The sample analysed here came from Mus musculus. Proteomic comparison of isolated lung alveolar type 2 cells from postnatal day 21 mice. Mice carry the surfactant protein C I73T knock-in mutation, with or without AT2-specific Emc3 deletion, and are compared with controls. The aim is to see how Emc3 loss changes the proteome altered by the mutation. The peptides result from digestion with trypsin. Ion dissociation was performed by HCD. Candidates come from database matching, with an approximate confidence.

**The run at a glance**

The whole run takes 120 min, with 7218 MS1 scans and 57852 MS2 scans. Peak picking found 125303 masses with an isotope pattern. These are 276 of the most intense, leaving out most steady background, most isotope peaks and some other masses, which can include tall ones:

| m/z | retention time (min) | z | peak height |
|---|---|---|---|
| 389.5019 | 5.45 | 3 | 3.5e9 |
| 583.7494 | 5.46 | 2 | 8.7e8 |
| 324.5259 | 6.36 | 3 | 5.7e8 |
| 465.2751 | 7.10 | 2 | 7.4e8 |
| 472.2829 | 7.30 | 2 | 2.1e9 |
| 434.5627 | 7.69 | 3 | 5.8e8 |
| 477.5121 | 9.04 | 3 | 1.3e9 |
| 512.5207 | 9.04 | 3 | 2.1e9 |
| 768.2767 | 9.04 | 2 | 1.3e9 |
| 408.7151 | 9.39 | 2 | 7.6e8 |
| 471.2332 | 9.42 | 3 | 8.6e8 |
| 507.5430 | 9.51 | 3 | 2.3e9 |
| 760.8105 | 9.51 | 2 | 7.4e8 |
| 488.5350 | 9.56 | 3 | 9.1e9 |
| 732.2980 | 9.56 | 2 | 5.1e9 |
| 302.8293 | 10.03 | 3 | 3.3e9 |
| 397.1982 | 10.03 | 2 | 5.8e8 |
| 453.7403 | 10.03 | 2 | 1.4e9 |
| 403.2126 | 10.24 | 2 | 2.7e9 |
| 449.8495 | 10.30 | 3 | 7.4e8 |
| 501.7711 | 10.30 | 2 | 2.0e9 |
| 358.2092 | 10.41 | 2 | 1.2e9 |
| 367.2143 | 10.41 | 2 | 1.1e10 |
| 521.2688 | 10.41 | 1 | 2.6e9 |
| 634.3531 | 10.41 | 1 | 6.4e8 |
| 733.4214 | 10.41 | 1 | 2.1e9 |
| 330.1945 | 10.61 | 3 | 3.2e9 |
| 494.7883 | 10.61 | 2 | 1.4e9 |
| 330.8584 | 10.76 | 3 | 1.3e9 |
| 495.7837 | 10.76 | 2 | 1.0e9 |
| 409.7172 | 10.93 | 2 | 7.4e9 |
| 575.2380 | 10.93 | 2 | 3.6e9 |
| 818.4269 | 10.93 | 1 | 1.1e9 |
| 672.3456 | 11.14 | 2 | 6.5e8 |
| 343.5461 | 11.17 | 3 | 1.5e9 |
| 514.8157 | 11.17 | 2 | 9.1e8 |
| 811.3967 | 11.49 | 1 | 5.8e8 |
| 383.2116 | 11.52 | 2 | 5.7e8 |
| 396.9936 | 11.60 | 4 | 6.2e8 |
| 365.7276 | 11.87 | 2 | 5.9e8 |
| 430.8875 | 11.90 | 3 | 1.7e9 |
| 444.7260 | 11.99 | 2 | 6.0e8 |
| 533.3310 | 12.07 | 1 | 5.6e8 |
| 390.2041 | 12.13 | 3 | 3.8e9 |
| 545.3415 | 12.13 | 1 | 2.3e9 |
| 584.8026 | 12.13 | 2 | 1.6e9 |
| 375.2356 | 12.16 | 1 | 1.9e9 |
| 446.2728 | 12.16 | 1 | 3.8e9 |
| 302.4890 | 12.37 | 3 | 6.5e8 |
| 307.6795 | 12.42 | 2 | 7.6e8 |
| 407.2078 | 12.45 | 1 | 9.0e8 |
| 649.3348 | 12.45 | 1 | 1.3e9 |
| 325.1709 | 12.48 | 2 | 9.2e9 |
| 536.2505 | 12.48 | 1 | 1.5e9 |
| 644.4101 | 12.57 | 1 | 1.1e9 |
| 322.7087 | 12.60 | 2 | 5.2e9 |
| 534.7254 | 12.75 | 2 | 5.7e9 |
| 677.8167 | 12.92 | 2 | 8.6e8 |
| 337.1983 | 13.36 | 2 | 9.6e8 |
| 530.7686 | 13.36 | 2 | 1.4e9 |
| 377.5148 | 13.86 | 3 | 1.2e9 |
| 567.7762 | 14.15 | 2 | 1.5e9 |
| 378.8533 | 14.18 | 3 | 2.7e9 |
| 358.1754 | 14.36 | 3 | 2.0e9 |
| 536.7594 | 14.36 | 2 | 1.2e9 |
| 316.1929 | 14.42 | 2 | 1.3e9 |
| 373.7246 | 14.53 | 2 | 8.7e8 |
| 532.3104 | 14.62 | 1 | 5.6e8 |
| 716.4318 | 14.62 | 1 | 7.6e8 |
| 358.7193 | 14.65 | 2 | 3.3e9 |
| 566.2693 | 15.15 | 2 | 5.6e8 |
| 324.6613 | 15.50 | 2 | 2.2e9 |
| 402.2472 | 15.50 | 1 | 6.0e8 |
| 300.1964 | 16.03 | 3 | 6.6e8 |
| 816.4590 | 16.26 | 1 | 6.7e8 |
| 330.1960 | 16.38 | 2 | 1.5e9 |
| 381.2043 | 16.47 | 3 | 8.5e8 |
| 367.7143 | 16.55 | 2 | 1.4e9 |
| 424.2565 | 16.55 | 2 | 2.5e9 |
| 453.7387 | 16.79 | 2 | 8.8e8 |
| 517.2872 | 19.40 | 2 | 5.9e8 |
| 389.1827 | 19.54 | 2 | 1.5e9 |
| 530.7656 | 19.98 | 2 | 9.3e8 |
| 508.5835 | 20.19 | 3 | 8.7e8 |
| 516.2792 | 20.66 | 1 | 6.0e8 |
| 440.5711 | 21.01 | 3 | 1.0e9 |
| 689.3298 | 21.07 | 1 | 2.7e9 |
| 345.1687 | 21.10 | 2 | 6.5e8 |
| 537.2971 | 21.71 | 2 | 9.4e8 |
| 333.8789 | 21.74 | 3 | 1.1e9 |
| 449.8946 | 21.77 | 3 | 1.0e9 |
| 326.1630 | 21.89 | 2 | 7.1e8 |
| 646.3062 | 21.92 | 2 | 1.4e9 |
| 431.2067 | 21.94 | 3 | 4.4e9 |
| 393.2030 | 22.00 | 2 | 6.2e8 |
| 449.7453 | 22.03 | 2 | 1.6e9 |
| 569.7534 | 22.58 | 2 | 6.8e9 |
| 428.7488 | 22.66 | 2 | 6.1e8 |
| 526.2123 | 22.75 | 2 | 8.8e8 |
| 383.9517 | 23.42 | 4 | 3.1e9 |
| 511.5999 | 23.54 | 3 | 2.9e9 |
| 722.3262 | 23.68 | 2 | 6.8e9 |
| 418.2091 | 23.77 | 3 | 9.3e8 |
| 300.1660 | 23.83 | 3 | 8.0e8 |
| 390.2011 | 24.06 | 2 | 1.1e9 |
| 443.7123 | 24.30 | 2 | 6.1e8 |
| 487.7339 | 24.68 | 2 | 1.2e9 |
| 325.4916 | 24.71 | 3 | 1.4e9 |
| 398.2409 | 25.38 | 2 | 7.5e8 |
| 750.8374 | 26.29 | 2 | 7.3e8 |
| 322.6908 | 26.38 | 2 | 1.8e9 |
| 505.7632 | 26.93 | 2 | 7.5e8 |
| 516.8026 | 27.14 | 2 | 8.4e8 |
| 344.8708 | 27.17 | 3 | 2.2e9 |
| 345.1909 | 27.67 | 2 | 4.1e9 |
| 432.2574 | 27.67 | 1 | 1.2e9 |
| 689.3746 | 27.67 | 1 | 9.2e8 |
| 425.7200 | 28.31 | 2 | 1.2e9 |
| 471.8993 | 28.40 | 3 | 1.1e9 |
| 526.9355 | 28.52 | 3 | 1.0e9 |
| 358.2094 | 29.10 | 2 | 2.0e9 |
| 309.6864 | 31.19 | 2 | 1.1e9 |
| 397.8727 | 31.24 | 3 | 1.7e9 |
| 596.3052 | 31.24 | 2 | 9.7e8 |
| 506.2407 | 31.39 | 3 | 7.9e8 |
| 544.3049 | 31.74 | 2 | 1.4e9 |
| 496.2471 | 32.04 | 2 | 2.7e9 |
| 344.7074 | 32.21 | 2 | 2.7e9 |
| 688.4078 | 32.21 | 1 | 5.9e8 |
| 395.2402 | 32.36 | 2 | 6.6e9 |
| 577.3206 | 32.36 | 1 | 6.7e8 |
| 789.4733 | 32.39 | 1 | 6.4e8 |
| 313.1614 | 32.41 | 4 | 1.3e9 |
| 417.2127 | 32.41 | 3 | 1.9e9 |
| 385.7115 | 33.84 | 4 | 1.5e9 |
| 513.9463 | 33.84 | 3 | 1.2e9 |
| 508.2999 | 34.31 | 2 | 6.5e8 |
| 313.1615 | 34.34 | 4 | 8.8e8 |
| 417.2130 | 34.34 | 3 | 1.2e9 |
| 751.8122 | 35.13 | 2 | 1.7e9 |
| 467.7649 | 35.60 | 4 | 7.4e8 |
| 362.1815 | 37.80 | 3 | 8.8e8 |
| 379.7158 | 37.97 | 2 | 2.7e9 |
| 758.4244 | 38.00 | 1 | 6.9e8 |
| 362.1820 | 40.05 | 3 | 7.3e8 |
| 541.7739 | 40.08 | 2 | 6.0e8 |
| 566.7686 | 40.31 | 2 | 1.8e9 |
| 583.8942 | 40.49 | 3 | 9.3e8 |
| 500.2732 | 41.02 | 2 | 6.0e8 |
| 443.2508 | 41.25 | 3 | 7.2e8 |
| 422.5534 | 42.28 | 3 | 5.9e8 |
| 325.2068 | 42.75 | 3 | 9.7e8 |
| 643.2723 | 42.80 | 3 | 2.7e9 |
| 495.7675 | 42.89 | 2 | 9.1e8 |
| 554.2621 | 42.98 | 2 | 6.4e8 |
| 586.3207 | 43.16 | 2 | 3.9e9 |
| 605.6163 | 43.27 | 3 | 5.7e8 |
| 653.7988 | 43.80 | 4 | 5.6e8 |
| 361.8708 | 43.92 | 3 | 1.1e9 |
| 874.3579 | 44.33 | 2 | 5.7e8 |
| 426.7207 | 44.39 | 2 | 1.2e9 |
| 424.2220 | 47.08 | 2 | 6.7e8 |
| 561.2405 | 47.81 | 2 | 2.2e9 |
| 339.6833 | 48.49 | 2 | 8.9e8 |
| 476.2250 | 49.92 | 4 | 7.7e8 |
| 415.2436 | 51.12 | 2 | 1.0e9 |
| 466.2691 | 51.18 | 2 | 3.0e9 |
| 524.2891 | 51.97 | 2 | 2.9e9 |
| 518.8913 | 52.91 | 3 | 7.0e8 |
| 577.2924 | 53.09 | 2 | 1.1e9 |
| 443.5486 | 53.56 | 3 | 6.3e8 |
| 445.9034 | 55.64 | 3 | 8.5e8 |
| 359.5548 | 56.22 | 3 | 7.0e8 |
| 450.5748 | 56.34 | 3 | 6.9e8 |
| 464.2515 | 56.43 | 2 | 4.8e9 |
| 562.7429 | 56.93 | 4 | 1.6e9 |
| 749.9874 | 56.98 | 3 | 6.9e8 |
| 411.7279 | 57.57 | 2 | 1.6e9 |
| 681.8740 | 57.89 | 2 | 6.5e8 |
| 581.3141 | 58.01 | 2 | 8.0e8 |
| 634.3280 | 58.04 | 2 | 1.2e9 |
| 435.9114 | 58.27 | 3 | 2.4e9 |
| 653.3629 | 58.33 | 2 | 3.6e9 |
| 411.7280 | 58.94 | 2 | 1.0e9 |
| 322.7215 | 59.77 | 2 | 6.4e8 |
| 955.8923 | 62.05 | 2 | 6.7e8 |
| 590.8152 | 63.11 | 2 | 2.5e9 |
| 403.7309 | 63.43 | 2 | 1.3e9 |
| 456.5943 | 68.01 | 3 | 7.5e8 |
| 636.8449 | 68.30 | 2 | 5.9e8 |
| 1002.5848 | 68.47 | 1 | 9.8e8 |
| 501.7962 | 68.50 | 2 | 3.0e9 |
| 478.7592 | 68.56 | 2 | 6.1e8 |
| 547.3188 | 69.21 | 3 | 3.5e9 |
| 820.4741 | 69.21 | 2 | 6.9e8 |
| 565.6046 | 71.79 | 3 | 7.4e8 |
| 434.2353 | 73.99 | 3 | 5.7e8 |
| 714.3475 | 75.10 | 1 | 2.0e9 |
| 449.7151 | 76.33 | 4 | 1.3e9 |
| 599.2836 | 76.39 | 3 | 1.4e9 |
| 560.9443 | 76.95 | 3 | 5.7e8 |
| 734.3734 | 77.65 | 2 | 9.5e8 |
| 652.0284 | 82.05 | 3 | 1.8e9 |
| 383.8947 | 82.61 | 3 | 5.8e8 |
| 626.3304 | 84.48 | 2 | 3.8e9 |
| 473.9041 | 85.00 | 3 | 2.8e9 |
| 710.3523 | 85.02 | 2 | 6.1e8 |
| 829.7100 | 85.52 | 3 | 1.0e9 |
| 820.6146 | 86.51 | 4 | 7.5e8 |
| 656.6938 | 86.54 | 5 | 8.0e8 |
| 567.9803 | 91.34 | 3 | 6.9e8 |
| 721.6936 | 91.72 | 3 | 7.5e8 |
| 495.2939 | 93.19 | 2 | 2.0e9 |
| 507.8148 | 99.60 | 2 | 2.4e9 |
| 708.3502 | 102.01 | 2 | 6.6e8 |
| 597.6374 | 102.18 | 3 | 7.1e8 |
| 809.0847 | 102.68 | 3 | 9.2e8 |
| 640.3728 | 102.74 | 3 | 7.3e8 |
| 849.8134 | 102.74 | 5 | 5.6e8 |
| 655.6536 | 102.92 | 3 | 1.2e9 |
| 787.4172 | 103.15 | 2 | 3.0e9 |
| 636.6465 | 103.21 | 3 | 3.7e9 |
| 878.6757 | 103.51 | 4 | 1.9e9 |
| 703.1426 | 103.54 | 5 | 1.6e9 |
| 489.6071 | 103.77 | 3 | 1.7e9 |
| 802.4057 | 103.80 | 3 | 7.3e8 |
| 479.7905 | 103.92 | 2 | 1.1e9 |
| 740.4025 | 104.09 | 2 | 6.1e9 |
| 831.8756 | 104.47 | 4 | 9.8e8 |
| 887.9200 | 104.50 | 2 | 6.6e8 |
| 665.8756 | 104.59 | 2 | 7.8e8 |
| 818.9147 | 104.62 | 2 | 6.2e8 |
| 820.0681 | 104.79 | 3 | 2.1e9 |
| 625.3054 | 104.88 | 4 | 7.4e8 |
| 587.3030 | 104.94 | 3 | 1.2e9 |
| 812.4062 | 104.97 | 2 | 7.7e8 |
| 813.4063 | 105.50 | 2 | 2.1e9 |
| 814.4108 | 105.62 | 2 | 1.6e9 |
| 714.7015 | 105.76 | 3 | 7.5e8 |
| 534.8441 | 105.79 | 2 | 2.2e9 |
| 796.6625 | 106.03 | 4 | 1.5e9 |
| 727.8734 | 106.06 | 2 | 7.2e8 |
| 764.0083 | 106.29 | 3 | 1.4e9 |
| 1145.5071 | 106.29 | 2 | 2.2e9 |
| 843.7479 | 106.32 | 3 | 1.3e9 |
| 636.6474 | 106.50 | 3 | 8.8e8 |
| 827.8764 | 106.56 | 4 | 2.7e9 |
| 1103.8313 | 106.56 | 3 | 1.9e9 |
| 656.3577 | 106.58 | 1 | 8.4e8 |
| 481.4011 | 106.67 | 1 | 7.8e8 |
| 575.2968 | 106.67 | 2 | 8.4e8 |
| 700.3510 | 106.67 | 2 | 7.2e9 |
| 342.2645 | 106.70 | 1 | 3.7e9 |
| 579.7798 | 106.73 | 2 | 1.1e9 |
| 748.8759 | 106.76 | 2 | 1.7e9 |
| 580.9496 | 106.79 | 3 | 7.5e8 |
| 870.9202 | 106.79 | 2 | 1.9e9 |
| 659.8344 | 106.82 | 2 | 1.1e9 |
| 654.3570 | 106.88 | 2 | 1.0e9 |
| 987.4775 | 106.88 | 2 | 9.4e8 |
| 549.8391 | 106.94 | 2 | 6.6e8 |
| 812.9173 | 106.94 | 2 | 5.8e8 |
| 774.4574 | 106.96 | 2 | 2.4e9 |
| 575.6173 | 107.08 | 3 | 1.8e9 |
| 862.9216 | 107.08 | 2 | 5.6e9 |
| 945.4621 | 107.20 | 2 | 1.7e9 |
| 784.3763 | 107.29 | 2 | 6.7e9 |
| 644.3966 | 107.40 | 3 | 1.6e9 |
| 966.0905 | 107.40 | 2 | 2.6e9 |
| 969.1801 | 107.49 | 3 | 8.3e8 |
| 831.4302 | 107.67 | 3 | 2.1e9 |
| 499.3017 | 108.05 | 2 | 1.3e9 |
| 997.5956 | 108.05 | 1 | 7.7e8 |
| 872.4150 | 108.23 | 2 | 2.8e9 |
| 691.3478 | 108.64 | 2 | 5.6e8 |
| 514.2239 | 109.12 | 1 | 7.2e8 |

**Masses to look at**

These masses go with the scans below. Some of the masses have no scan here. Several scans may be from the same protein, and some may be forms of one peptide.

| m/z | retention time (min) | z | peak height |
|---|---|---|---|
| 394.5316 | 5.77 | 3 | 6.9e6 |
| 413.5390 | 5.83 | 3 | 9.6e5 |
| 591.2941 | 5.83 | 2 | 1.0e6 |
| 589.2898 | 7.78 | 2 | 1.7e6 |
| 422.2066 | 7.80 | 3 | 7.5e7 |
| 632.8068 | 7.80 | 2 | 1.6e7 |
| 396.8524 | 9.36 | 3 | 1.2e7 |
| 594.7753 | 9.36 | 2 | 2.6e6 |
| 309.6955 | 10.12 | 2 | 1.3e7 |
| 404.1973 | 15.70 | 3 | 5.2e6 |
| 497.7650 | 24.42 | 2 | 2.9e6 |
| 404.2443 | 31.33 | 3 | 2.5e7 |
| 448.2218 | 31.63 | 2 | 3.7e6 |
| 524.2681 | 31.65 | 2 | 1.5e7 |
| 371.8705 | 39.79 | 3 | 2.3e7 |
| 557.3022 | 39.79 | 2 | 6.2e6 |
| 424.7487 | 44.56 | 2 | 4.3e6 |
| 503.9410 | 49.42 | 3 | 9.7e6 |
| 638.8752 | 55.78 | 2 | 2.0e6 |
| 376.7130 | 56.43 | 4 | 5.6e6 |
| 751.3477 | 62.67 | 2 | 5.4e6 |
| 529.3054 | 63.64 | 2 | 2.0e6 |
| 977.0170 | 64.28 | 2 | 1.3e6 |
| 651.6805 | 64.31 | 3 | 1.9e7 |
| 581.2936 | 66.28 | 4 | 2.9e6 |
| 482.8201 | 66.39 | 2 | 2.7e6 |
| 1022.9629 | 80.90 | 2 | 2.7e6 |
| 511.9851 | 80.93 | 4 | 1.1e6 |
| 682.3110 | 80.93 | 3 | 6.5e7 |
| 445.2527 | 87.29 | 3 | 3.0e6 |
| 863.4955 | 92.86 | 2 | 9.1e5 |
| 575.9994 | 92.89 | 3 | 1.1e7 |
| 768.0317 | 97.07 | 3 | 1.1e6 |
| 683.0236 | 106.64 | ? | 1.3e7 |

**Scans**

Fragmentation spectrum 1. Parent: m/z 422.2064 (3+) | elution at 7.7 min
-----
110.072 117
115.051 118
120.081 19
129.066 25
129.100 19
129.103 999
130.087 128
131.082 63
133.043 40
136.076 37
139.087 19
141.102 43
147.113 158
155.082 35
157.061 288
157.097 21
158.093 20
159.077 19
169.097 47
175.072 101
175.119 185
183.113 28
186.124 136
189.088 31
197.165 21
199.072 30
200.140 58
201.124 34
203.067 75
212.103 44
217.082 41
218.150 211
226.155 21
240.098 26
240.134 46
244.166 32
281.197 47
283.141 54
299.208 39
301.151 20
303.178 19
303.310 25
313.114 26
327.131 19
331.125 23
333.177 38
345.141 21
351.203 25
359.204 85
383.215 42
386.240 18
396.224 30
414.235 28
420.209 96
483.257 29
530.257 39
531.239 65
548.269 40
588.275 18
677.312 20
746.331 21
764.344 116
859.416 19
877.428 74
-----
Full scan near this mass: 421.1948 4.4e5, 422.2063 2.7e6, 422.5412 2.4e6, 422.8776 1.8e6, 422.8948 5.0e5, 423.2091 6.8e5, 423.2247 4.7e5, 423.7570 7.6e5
Annotation:
129.103,y1-18
218.150,y2
147.113,y1
130.087,y1-17
764.344,y7
175.072,a2
420.209,y4
203.067,b2
877.428,y8
531.239,y5-17
200.140,y2-18
548.269,y5
299.208,internal GKI
530.257,y5-18
333.177,y3
201.124,y2-17
483.257,b5-18
414.235,internal DGKI
313.114,internal QSD-18
331.125,internal QSD
746.331,y7-18
345.141,internal SEQ
301.151,internal DGK
677.312,y6
327.131,internal SEQ-18
859.416,y8-18
386.240,internal GKIS
Shortlist:
1. SDGKISEQSDAK (prob. 99%)
Source protein: ATP synthase F(1) complex subunit alpha, mitochondrial (Atp5f1a, Q03265)

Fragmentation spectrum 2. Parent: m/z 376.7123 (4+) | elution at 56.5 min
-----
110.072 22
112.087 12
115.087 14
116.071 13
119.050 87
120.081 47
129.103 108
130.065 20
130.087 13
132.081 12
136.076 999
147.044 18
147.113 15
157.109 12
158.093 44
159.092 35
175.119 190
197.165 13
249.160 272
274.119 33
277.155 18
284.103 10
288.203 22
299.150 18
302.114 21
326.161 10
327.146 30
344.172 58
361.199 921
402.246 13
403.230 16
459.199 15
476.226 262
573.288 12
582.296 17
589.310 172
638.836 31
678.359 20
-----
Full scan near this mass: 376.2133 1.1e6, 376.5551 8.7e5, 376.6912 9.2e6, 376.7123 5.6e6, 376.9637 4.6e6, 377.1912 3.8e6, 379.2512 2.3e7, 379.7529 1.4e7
Annotation:
175.119,y1
120.081,imm. F
158.093,y1-17
638.836,y10^2+
288.203,y2
678.359,y5
582.296,y9^2+
402.246,y3
573.288,y9-18^2+
157.109,y1-18
112.087,imm. R-17
Shortlist:
1. VKLEAERFENLR (prob. 90%)
Source protein: Serine--tRNA ligase, cytoplasmic (Sars1, P26638)

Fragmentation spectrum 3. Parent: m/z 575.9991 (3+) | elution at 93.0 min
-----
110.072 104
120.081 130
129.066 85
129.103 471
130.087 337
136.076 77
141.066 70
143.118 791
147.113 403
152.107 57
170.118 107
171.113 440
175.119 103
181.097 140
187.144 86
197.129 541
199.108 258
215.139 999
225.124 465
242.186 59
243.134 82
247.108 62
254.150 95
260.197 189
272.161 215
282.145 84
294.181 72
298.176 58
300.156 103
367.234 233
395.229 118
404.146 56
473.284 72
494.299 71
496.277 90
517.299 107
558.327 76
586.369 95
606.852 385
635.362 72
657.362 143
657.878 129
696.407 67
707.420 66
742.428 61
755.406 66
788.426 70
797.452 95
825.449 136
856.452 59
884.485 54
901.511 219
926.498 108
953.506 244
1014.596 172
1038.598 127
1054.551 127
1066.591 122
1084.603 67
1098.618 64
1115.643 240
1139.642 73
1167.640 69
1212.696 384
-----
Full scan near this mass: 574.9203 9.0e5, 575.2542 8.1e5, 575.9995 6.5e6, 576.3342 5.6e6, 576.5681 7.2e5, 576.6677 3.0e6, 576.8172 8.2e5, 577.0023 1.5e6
Annotation:
215.139,a2
143.118,internal LG-28
129.103,y1-18
225.124,b2-18
171.113,internal LG
147.113,y1
606.852,y10^2+
1212.696,y10
130.087,y1-17
199.108,internal TP
1115.643,y9
901.511,y7
272.161,a3
260.197,y2
1014.596,y8
181.097,internal TP-18
395.229,b4-18
517.299,y4
300.156,b3
496.277,b5-18
282.145,b3-18
243.134,b2
558.327,y9^2+
788.426,y6
696.407,internal PTIIRD
1098.618,y9-17
742.428,y13^2+
242.186,y2-18
884.485,y7-17
Shortlist:
1. ELGITPTIIRDEQLK (prob. 99%)
Source protein: Probable aminopeptidase NPEPL1 (Npepl1, Q6NSR8)

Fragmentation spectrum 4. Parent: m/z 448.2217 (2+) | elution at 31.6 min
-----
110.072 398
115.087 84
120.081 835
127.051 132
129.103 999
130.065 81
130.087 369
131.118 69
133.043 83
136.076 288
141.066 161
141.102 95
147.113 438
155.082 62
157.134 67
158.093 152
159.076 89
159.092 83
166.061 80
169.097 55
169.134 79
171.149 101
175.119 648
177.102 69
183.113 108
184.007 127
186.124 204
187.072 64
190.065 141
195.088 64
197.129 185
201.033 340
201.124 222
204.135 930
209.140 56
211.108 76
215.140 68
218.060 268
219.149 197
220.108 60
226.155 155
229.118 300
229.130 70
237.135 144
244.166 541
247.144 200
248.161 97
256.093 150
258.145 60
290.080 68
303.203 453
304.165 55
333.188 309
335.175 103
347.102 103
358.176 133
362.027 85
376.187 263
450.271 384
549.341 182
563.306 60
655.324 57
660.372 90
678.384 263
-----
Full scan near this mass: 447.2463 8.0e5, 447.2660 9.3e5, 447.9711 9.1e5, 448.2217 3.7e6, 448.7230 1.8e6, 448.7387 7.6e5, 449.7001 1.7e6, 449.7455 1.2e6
Annotation:
129.103,y1-18
204.135,y2
120.081,imm. F
303.203,y3
147.113,y1
450.271,y4
130.087,y1-17
218.060,b2
376.187,internal EVF
678.384,y6
186.124,y2-18
549.341,y5
190.065,a2
358.176,internal EVF-18
347.102,b3
660.372,y6-18
133.043,imm. C(cam)
304.165,internal FVG
Shortlist:
1. GC[Carbamidomethyl]EVFVGK (prob. 99%)
Source protein: RNA-binding protein 47 (Rbm47, Q91WT8) (or a close relative)

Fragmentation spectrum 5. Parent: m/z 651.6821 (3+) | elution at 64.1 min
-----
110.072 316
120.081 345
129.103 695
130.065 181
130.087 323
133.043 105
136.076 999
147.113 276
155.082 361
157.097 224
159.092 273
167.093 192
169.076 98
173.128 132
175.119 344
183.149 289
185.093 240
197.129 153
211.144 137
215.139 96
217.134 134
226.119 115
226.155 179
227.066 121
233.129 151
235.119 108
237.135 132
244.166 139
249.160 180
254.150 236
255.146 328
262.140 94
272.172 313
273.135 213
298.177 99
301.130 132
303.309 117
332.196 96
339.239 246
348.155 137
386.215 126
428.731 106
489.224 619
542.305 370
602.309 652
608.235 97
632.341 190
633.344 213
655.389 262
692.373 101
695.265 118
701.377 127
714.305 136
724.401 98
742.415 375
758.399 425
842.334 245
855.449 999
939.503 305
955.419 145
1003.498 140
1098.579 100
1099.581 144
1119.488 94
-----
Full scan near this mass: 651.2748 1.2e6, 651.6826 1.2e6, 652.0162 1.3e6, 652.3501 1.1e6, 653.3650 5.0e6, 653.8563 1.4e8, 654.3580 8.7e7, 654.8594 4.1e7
Annotation:
855.449,y8
602.309,y5
489.224,y4
758.399,y7
742.415,b7
175.119,y1
255.146,y2-17
272.172,y2
339.239,b3
254.150,internal PGV
226.155,b2
701.377,y6
133.043,imm. C(cam)
1098.579,b10
298.177,internal PIS
724.401,b7-18
Shortlist:
1. KPISTTNLQDPGVLGC[Carbamidomethyl]PR (prob. 99%)
Source protein: MKIAA0225 protein (Nup205, Q6ZQG1)

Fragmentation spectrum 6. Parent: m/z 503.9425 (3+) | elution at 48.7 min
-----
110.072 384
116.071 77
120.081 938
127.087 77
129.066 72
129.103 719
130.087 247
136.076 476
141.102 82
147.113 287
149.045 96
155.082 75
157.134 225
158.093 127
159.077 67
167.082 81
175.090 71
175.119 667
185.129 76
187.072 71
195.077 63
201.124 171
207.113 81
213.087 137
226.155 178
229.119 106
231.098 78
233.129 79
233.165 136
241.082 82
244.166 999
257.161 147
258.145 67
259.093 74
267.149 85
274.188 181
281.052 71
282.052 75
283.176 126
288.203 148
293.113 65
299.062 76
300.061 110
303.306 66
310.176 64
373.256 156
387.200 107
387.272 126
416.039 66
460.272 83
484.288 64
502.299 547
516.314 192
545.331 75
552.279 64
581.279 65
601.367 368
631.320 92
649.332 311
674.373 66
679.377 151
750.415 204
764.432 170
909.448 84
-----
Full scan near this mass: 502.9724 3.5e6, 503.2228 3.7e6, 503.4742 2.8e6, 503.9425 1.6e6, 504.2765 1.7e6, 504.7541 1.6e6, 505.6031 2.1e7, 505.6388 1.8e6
Annotation:
175.119,y1
502.299,y4
136.076,imm. Y
601.367,y5
649.332,b6
274.188,y2
226.155,b2
764.432,y6
373.256,y3
257.161,y2-17
158.093,y1-17
631.320,b6-18
909.448,b8
484.288,y4-18
Shortlist:
1. KPPPD[Carbamidomethyl]GPYVEVVR (prob. 30%)
2. [Carbamidomethyl]-KPPPDGPYVEVVR (prob. 5%)
3. K[Carbamidomethyl]PPPDGPYVEVVR (prob. 5%)
Source protein: Glutathione S-transferase A4 (Gsta4, P24472), if the peptide is right

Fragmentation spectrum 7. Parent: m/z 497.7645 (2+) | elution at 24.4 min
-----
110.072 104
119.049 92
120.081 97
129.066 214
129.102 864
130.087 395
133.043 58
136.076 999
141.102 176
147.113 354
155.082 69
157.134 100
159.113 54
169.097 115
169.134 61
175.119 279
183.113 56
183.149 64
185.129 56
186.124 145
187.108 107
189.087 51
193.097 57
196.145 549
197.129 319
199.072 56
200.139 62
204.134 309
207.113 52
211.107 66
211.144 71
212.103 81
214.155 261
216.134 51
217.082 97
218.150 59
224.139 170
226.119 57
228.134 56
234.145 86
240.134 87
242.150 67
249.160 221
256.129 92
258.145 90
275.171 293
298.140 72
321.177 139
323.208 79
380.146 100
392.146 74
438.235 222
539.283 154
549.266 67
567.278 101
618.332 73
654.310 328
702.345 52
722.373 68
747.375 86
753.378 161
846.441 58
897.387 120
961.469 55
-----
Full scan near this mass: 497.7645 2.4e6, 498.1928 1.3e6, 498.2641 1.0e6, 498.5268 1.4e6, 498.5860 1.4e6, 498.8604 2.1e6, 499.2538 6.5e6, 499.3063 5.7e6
Annotation:
136.076,imm. Y
129.102,y1-18
130.087,y1-17
147.113,y1
654.310,y6
204.134,y2
275.171,y3
214.155,a2
438.235,y4
129.066,internal AG
224.139,b2-18
753.378,y7
539.283,b5-18
186.124,y2-18
187.108,y2-17
567.278,y5
380.146,internal SEY
217.082,internal SE
258.145,y3-17
323.208,b3-18
549.266,y5-18
242.150,b2
211.107,y4-17^2+
199.072,internal SE-18
702.345,b6-18
189.087,internal SE-28
Shortlist:
1. QIVSEYAGK (prob. 99%)
Source protein: Coiled-coil domain-containing protein 93 (Ccdc93, Q7TQK5)

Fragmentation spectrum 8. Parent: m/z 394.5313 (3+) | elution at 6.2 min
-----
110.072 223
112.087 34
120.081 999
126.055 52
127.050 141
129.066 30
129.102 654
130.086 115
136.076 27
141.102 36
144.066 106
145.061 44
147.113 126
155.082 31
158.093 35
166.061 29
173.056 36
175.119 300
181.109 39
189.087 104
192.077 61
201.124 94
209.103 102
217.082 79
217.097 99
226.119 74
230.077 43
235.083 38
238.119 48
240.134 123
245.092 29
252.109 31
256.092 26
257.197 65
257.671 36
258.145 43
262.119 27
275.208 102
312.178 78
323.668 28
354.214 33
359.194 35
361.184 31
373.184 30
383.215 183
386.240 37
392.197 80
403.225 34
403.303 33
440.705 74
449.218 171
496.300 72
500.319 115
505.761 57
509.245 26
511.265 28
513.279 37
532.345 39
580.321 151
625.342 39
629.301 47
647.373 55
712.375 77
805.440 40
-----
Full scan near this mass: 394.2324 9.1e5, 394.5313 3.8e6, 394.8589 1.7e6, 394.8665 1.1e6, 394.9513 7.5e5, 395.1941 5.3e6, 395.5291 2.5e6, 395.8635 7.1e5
Annotation:
120.081,imm. F
129.102,y1-18
147.113,y1
130.086,y1-17
275.208,y2
257.197,y2-18
647.373,y5
805.440,y7
532.345,y4
386.240,internal EKK
257.671,y4-18^2+
403.225,y7^2+
403.303,y3
245.092,b2-17
262.119,b2
Shortlist:
1. FNDGTDEKKK (prob. 99%)
Source protein: ATP synthase F(1) complex subunit alpha, mitochondrial (Atp5f1a, Q03265)

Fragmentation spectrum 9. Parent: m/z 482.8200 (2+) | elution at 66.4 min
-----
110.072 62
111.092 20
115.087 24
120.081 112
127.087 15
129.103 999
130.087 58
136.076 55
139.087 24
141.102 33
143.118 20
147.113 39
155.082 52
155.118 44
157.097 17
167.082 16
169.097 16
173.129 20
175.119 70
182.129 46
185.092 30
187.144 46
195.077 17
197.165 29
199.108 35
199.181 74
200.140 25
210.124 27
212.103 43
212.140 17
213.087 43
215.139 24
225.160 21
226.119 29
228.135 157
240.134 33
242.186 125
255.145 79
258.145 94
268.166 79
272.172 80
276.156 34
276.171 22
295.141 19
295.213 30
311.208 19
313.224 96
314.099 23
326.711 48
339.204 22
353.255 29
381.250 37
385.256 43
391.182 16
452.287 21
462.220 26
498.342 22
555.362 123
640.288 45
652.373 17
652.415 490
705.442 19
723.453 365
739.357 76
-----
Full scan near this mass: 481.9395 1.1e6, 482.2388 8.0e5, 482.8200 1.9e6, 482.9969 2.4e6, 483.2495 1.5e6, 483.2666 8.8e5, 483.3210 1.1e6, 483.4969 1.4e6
Annotation:
652.415,y6
723.453,y7
242.186,b2
555.362,y5
313.224,b3
272.172,y2
255.145,y2-17
268.166,internal PGI
175.119,y1
326.711,y6^2+
385.256,y3
381.250,internal PGII
295.213,b3-18
226.119,internal APG
339.204,internal APGI
498.342,y4
225.160,b2-17
Shortlist:
1. LKAPGIIPR (prob. 99%)
Source protein: ATP synthase F(1) complex subunit alpha, mitochondrial (Atp5f1a, Q03265)

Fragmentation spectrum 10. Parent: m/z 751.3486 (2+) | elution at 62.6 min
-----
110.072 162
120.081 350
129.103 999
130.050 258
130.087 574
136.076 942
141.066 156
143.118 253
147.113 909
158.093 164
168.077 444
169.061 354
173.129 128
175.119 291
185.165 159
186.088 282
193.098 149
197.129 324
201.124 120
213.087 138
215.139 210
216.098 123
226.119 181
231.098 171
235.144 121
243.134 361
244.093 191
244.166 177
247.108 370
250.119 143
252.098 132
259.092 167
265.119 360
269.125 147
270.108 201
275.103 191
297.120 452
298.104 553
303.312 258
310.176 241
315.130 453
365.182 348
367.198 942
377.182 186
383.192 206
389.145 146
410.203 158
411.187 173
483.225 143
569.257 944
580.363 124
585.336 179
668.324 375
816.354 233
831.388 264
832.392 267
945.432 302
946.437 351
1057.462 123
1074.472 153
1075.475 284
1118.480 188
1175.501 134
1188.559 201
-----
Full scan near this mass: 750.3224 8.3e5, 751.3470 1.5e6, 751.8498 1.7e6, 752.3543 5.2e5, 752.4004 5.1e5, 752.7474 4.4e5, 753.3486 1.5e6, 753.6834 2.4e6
Annotation:
129.103,y1-18
569.257,y5
136.076,imm. Y
367.198,y3
147.113,y1
130.087,y1-17
298.104,b3-17
315.130,b3
297.120,b3-18
168.077,b2-18
668.324,y6
243.134,internal EL
169.061,b2-17
946.437,y8 M+1
945.432,y8
186.088,b2
832.392,y7 M+1
831.388,y7
310.176,y2
816.354,b7-18
215.139,internal EL-28
244.093,internal EN
377.182,internal NYV
411.187,b4-17
158.093,a2
410.203,b4-18
1074.472,y9
216.098,internal EN-28
Shortlist:
1. QGELENYVSDGYK (prob. 99%)
Source protein: BAR/IMD domain-containing adapter protein 2 (Baiap2, Q8BKX1)

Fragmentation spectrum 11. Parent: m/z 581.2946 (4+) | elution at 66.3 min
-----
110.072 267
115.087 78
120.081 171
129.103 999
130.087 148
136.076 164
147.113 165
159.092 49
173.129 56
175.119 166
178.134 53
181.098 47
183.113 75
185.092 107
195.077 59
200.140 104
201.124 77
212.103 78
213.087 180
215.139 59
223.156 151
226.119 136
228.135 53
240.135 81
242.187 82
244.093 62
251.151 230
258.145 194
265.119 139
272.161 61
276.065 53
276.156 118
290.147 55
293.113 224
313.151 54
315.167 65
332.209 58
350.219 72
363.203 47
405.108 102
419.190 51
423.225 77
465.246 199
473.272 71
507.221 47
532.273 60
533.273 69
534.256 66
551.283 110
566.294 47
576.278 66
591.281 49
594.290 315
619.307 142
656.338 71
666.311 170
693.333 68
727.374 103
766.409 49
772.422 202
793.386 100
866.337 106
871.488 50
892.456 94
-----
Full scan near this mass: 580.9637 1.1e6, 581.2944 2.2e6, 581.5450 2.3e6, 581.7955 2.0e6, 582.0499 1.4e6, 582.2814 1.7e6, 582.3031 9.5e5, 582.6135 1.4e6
Annotation:
129.103,y1-18
110.072,imm. H
147.113,y1
130.087,y1-17
551.283,y5
200.140,b2
183.113,b2-17
533.273,y5-18
534.256,y5-17
315.167,b3
Shortlist:
1. AKDDQTPLHC[Carbamidomethyl]AARIGHTGM[Oxidation]VK (prob. 80%)

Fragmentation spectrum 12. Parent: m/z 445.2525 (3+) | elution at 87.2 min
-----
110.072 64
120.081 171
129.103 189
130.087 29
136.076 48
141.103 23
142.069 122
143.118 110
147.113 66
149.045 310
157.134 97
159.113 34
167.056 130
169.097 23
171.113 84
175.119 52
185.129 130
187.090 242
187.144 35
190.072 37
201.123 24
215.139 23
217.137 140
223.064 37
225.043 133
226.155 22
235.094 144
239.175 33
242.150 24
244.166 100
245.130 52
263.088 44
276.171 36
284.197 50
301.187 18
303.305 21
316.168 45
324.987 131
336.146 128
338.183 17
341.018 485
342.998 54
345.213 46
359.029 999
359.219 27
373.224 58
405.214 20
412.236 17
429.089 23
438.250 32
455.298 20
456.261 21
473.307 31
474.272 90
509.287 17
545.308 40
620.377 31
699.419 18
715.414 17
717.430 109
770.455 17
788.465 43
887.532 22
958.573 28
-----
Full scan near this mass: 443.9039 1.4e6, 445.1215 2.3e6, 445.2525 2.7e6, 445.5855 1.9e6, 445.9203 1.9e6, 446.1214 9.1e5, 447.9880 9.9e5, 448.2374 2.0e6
Annotation:
129.103,y1-18
120.081,imm. F
235.094,a2
717.430,y6
244.166,y2
147.113,y1
345.213,y3
263.088,b2
788.465,y7
473.307,y4
620.377,y5
130.087,y1-17
958.573,y9
359.219,y6^2+
887.532,y8
226.155,y2-18
455.298,y4-18
699.419,y6-18
770.455,y7-18
Shortlist:
1. MMIAVAPFKTPK (prob. 99%)
Source protein: Glutathione S-transferase A4 (Gsta4, P24472)

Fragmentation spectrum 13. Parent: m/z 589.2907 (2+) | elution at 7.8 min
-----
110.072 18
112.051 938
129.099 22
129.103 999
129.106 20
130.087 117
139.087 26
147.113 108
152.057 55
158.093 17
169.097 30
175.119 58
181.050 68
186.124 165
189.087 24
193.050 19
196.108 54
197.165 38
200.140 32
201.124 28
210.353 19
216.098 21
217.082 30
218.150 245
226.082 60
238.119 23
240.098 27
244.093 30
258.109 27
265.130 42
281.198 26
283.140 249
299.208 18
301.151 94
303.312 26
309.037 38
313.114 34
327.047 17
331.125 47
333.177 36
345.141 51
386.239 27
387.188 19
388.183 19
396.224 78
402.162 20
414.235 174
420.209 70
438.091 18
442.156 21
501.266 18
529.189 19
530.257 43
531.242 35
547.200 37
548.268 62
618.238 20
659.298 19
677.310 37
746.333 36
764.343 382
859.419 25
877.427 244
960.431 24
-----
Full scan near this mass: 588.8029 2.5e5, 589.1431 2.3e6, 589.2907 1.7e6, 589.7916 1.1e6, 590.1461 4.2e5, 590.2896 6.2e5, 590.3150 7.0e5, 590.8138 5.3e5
Relative to scan 1, the neutral mass is about 87.03 Da lighter. The two peak together, so the shorter may have broken off the longer in the ion source. The peaks in common include that scan's y1, y2, y3, y4, y5, y6, y7 and y8.
Annotation:
129.103,y1-18
764.343,y7
283.140,b3-18
218.150,y2
877.427,y8
414.235,b4
130.087,y1-17
147.113,y1
301.151,b3
396.224,b4-18
420.209,y4
548.268,y5
345.141,internal SEQ
331.125,internal QSD
530.257,y5-18
677.310,y6
746.333,y7-18
333.177,y3
531.242,y5-17
313.114,internal QSD-18
200.140,y2-18
201.124,y2-17
386.239,a4
859.419,y8-18
960.431,b9
402.162,internal QSDA
659.298,y6-18
299.208,internal GKI
501.266,b5
Shortlist:
1. DGKISEQSDAK (prob. 99%)
Source protein: ATP synthase F(1) complex subunit alpha, mitochondrial (Atp5f1a, Q03265)

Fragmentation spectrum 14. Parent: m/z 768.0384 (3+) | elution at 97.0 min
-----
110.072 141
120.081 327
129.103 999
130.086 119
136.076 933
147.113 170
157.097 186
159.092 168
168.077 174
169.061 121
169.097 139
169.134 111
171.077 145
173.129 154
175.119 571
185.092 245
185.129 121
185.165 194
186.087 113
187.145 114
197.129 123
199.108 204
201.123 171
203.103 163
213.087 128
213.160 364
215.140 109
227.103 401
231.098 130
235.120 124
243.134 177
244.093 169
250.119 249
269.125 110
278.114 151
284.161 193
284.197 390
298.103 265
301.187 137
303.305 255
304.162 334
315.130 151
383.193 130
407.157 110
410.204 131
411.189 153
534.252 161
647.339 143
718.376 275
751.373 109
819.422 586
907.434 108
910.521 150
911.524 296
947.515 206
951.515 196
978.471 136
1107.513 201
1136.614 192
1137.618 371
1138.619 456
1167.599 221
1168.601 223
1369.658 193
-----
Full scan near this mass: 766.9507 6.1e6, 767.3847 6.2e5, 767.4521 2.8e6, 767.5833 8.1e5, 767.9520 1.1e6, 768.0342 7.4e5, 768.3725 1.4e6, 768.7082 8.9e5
Against scan 10, this peptide measures about 800.41 Da heavier. The peaks in common include scan 10's b2 and b3. Shifted by that mass: that scan's y1 to 947.515 (y8 here), y3 to 1167.599 (y10 here), y5 to 1369.658 (y12 here).
Annotation:
136.076,imm. Y
819.422,y7
175.119,y1
304.162,y2
718.376,y6
298.103,b3-17
1168.601,y10 M+1
1167.599,y10
947.515,y8
1369.658,y12
168.077,b2-18
534.252,y4
411.189,b4-17
315.130,b3
647.339,y5
301.187,internal KTA
410.204,b4-18
169.061,b2-17
186.087,b2
407.157,internal ENY
Shortlist:
1. QGELENYVSDGYKTALTEER (prob. 99%)
Source protein: BAR/IMD domain-containing adapter protein 2 (Baiap2, Q8BKX1)

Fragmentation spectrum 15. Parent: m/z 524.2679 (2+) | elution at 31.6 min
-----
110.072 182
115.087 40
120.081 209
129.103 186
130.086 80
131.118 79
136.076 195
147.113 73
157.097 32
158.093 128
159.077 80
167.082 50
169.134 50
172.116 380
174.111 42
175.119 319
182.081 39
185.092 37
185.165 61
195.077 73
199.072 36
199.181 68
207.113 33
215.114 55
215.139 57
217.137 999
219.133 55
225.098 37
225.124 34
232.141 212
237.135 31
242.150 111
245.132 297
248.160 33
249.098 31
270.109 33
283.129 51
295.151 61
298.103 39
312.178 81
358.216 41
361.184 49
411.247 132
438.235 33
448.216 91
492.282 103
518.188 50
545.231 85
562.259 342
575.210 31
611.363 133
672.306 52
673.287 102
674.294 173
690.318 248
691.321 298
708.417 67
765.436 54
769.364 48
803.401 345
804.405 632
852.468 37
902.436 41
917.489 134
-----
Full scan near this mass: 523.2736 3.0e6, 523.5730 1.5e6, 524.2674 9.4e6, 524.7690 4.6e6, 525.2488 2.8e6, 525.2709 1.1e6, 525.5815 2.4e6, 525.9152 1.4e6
Annotation:
217.137,a2
803.401,y7
562.259,y5
175.119,y1
245.132,b2
690.318,y6
232.141,y2
158.093,y1-17
242.150,internal LQ
673.287,y6-17
448.216,y4
545.231,y5-17
215.114,y2-17
672.306,y6-18
361.184,y3
358.216,b3
Shortlist:
1. MLLQNSEGR (prob. 99%)
Source protein: U5 small nuclear ribonucleoprotein 200 kDa helicase (Snrnp200, Q6P4T2)

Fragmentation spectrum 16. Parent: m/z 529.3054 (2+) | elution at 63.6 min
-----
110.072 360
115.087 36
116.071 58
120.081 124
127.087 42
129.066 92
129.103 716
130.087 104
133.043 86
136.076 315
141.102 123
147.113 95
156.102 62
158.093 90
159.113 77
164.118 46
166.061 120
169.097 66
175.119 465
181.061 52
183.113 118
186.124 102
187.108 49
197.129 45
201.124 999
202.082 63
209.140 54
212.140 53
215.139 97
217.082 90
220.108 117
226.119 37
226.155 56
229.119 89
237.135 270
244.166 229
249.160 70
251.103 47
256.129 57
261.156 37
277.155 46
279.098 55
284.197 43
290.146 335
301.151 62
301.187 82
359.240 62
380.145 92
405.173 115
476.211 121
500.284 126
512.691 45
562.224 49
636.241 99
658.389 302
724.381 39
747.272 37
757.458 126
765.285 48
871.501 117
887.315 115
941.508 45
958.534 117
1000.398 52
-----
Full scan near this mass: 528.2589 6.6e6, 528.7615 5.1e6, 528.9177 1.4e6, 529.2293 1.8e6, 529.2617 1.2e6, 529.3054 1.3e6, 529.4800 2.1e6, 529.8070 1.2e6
Annotation:
175.119,y1
658.389,y6
757.458,y7
958.534,y9
871.501,y8
158.093,y1-17
159.113,a2
169.097,b2-18
359.240,y3
301.151,b3
187.108,b2
941.508,y9-17
Shortlist:
1. VSNVEGILAR (prob. 99%)
Source protein: Copper-transporting ATPase 2 (Atp7b, Q64446)

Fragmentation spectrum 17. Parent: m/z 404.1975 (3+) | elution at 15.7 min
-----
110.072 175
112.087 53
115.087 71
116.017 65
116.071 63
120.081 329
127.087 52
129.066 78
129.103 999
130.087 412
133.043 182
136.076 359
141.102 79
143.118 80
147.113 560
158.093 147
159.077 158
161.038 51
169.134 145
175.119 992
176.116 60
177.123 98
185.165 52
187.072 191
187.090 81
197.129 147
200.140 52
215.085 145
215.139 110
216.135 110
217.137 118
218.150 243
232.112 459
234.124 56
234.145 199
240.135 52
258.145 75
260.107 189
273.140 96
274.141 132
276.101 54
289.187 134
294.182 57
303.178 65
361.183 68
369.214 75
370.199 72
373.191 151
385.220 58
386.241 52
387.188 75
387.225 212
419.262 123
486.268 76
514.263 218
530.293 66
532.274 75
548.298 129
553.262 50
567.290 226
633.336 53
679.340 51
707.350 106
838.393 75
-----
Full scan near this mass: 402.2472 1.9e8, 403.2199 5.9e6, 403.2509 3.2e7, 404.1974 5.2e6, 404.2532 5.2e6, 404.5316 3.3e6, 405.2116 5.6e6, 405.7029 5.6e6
Annotation:
129.103,y1-18
147.113,y1
232.112,a2
130.087,y1-17
260.107,b2
133.043,a1
373.191,b3
419.262,y4
707.350,y6
838.393,y7
530.293,y5-17
Shortlist:
1. C[Carbamidomethyl]VIMC[Carbamidomethyl]QGSKK (prob. 99%)
Source protein: U5 small nuclear ribonucleoprotein 200 kDa helicase (Snrnp200, Q6P4T2)

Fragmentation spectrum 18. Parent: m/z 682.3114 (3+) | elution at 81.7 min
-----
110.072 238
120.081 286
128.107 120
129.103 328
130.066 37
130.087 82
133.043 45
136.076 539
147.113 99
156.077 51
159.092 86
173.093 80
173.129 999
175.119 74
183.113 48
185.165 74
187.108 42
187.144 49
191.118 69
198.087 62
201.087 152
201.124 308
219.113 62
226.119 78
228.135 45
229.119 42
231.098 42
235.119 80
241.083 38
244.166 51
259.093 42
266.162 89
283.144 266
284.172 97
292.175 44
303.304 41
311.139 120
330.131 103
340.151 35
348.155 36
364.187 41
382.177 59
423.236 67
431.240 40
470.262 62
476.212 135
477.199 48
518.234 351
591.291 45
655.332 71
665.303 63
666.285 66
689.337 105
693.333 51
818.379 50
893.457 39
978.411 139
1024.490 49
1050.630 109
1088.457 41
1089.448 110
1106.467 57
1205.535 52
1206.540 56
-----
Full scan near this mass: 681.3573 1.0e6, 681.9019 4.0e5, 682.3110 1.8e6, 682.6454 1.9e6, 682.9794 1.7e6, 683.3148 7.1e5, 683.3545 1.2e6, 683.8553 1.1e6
Annotation:
173.129,a2
136.076,imm. Y
129.103,y1-18
201.124,b2
120.081,imm. F
283.144,internal YF-28
110.072,imm. H
201.087,internal AE
978.411,y8
311.139,internal YF
1089.448,y9-17
689.337,y6
330.131,internal AEE
147.113,y1
284.172,y2
266.162,y2-18
130.087,y1-17
173.093,internal AE-28
191.118,internal FA-28
219.113,internal FA
382.177,internal YFA
1106.467,y9
1206.540,y10 M+1
1205.535,y10
818.379,y7
183.113,b2-18
477.199,internal FAEE
133.043,imm. C(cam)
228.135,internal VQ
229.119,internal EV
259.093,internal EE
231.098,internal EE-28
364.187,b3
1088.457,y9-18
431.240,y3
241.083,internal EE-18
348.155,internal FAE
Shortlist:
1. TVYFAEEVQC[Carbamidomethyl]EGNSFHK (prob. 99%)
Source protein: Cysteine and glycine-rich protein 1 (Csrp1, P97315)

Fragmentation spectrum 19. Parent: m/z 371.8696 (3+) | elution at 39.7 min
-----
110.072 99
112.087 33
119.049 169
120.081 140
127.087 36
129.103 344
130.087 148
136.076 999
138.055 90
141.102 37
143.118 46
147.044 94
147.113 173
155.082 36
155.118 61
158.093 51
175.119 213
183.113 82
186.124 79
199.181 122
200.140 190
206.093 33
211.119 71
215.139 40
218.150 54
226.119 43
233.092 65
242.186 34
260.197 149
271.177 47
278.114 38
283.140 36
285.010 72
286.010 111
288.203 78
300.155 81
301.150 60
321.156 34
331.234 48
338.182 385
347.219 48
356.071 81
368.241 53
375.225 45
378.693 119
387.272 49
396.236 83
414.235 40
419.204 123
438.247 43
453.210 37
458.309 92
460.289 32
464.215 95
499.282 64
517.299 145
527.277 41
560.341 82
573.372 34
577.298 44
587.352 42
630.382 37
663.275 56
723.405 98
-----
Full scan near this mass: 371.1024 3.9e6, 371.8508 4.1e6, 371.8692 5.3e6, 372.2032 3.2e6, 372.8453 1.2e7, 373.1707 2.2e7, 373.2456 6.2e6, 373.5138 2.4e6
Annotation:
136.076,imm. Y
129.103,y1-18
147.113,y1
260.197,y2
130.087,y1-17
723.405,y6
464.215,internal YGKD
560.341,y5
301.150,internal GKD
375.225,y3
414.235,internal GKDL
278.114,b2
242.186,y2-18
Shortlist:
1. YNLYGKDLK (prob. 99%)
Source protein: Glutathione S-transferase A4 (Gsta4, P24472)

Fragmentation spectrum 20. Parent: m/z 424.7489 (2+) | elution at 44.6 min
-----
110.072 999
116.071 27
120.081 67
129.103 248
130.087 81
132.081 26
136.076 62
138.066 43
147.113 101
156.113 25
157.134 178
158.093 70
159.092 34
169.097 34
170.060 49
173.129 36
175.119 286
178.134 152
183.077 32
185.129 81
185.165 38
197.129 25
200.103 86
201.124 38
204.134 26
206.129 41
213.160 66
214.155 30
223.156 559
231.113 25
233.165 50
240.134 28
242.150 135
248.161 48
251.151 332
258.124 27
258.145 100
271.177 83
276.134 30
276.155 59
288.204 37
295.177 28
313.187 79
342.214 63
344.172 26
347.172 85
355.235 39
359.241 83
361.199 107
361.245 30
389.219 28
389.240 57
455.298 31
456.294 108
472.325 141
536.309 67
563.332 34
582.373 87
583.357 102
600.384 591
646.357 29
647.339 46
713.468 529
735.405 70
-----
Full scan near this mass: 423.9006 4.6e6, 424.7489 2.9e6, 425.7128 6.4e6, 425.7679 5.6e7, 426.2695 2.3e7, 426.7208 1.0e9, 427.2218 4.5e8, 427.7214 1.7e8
Annotation:
129.103,y1-18
157.134,a2
147.113,y1
258.145,y2-18
130.087,y1-17
185.129,b2
313.187,b3
735.405,y6
120.081,imm. F
536.309,y4
276.155,y2
389.240,y3
647.339,y5-17
646.357,y5-18
295.177,b3-18
Shortlist:
1. LAQFIEK (prob. 90%)
Source protein: Pterin-4-alpha-carbinolamine dehydratase 2 (Pcbd2, Q9CZL5)

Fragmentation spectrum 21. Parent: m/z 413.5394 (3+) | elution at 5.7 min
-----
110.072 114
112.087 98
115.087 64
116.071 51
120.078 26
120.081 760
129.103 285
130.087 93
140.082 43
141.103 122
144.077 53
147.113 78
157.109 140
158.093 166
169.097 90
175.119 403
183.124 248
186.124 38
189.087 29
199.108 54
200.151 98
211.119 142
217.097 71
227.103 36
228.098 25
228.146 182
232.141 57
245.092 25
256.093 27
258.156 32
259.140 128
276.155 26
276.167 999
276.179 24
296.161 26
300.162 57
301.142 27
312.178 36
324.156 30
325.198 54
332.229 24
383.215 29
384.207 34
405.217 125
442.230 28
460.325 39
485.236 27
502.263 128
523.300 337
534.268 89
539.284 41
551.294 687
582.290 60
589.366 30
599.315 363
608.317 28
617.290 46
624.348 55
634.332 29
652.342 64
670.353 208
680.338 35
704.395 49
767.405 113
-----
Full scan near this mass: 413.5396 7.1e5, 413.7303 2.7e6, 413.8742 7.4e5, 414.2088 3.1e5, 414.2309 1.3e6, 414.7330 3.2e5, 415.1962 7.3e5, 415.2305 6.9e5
Annotation:
120.081,imm. F
129.103,y1-18
130.087,y1-17
147.113,y1
704.395,y5
460.325,y3
589.366,y4
245.092,b2-17
332.229,y2
Shortlist:
1. FNDGTDEKK[Carbamidomethyl]K (prob. 35%)
Source protein: ATP synthase F(1) complex subunit alpha, mitochondrial (Atp5f1a, Q03265), if the peptide is right

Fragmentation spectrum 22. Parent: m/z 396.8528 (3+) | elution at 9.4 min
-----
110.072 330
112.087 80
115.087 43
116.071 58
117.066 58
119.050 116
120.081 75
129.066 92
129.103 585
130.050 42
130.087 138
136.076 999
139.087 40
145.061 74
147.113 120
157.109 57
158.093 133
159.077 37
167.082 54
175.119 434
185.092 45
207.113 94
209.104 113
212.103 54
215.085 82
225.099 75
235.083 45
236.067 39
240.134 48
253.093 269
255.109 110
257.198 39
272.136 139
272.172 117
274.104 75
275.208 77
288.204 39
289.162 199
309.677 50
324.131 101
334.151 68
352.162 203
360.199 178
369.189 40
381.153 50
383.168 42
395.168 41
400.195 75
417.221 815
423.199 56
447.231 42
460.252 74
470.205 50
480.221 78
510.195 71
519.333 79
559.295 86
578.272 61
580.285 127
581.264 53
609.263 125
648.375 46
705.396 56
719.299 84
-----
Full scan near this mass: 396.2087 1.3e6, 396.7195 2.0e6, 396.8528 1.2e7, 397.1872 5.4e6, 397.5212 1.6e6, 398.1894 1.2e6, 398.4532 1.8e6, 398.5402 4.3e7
Annotation:
136.076,imm. Y
417.221,y4
175.119,y1
110.072,imm. H
253.093,internal DH
352.162,b3
289.162,y2
360.199,y3
272.136,y2-17
158.093,y1-17
580.285,y5
609.263,b6
209.104,internal HA
324.131,internal DHA
129.066,internal AG
112.087,imm. R-17
480.221,b5
225.099,internal DH-28
400.195,y4-17
334.151,b3-18
157.109,y1-18
423.199,b4
212.103,b4^2+
381.153,internal DHAG
395.168,internal HAGE
Shortlist:
1. VDHAGEYGANR (prob. 99%)
Source protein: NADPH-dependent 3-demethoxyubiquinone 3-hydroxylase, mitochondrial (Coq7, P97478)

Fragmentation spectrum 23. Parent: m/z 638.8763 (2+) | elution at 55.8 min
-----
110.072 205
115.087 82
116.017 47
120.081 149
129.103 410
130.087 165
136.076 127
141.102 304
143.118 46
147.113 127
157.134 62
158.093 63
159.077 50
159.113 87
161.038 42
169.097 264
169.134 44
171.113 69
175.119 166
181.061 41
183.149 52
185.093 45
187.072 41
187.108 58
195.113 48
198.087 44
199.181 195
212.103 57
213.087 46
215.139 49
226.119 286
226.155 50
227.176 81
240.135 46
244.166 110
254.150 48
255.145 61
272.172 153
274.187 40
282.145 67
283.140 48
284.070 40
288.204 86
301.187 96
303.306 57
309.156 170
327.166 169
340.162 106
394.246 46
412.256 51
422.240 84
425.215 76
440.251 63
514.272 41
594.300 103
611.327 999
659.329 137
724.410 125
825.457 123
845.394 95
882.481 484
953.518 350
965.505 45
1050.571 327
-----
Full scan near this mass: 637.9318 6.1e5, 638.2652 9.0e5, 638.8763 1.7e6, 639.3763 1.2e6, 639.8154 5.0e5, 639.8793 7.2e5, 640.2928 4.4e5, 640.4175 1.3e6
Annotation:
611.327,y5
882.481,y8
953.518,y9
1050.571,y10
141.102,internal PA-28
226.119,internal QP
169.097,internal PA
199.181,a2
327.166,internal PAGT
175.119,y1
272.172,y2
724.410,y6
825.457,y7
340.162,internal PNQ
594.300,y5-17
227.176,b2
158.093,y1-17
440.251,internal PAGTL
255.145,y2-17
212.103,internal PN
159.077,internal GT
215.139,internal TL
514.272,y4
Shortlist:
1. ILPAGTLPNQPR (prob. 99%)
Source protein: Interferon regulatory factor 9 (Irf9, Q61179)

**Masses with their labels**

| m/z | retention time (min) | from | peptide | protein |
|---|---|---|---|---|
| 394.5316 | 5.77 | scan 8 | FNDGTDEKKK | Atp5f1a |
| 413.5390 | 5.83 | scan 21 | FNDGTDEKK[Carbamidomethyl]K (only a guess) | Atp5f1a, if the peptide is right |
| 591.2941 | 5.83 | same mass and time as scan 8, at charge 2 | FNDGTDEKKK | Atp5f1a |
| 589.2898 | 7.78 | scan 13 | DGKISEQSDAK | Atp5f1a |
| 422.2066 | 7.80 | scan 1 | SDGKISEQSDAK | Atp5f1a |
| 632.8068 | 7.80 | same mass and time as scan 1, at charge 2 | SDGKISEQSDAK | Atp5f1a |
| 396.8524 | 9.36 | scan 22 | VDHAGEYGANR | Coq7 |
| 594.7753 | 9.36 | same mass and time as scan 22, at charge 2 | VDHAGEYGANR | Coq7 |
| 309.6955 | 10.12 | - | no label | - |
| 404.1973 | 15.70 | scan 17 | C[Carbamidomethyl]VIMC[Carbamidomethyl]QGSKK | Snrnp200 |
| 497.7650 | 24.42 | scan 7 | QIVSEYAGK | Ccdc93 |
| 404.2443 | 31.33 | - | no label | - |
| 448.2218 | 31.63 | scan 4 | GC[Carbamidomethyl]EVFVGK | Rbm47 (or a close relative) |
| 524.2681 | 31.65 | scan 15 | MLLQNSEGR | Snrnp200 |
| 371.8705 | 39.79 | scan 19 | YNLYGKDLK | Gsta4 |
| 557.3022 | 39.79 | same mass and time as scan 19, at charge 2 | YNLYGKDLK | Gsta4 |
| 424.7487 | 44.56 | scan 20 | LAQFIEK | Pcbd2 |
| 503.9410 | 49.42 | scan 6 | KPPPD[Carbamidomethyl]GPYVEVVR (only a guess) | Gsta4, if the peptide is right |
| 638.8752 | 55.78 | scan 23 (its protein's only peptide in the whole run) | ILPAGTLPNQPR | Irf9 (rests on one peptide) |
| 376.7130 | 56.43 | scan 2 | VKLEAERFENLR | Sars1 |
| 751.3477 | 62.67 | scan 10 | QGELENYVSDGYK | Baiap2 |
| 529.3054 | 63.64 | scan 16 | VSNVEGILAR | Atp7b |
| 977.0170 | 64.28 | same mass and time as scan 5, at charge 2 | KPISTTNLQDPGVLGC[Carbamidomethyl]PR | Nup205 |
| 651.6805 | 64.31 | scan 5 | KPISTTNLQDPGVLGC[Carbamidomethyl]PR | Nup205 |
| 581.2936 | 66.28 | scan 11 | AKDDQTPLHC[Carbamidomethyl]AARIGHTGM[Oxidation]VK (uncertain) | - |
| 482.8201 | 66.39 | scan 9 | LKAPGIIPR | Atp5f1a |
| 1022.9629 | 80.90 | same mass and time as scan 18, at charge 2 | TVYFAEEVQC[Carbamidomethyl]EGNSFHK | Csrp1 |
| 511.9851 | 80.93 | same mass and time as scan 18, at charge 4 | TVYFAEEVQC[Carbamidomethyl]EGNSFHK | Csrp1 |
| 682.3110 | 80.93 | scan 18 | TVYFAEEVQC[Carbamidomethyl]EGNSFHK | Csrp1 |
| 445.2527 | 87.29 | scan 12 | MMIAVAPFKTPK | Gsta4 |
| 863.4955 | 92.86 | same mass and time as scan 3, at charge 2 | ELGITPTIIRDEQLK | Npepl1 |
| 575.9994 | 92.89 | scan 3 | ELGITPTIIRDEQLK | Npepl1 |
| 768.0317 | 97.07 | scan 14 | QGELENYVSDGYKTALTEER | Baiap2 |
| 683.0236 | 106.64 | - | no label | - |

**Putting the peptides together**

- Scans 1, 8, 9 and 13: 4 peptides of ATP synthase F(1) complex subunit alpha, mitochondrial (Atp5f1a, Q03265). These scans cover residues 174-182, 232-241 and 528-539 of its 553 residues. Scan 21 may belong here too.
- Scans 10 and 14: 2 peptides of BAR/IMD domain-containing adapter protein 2 (Baiap2, Q8BKX1). These scans cover residues 172-191 of its 535 residues.
- Scans 12 and 19: 2 peptides of Glutathione S-transferase A4 (Gsta4, P24472). These scans cover residues 79-87 and 104-115 of its 222 residues. Scan 6 may belong here too.
- Scans 15 and 17: 2 peptides of U5 small nuclear ribonucleoprotein 200 kDa helicase (Snrnp200, Q6P4T2). These scans cover residues 1367-1375 and 1702-1711 of its 2136 residues.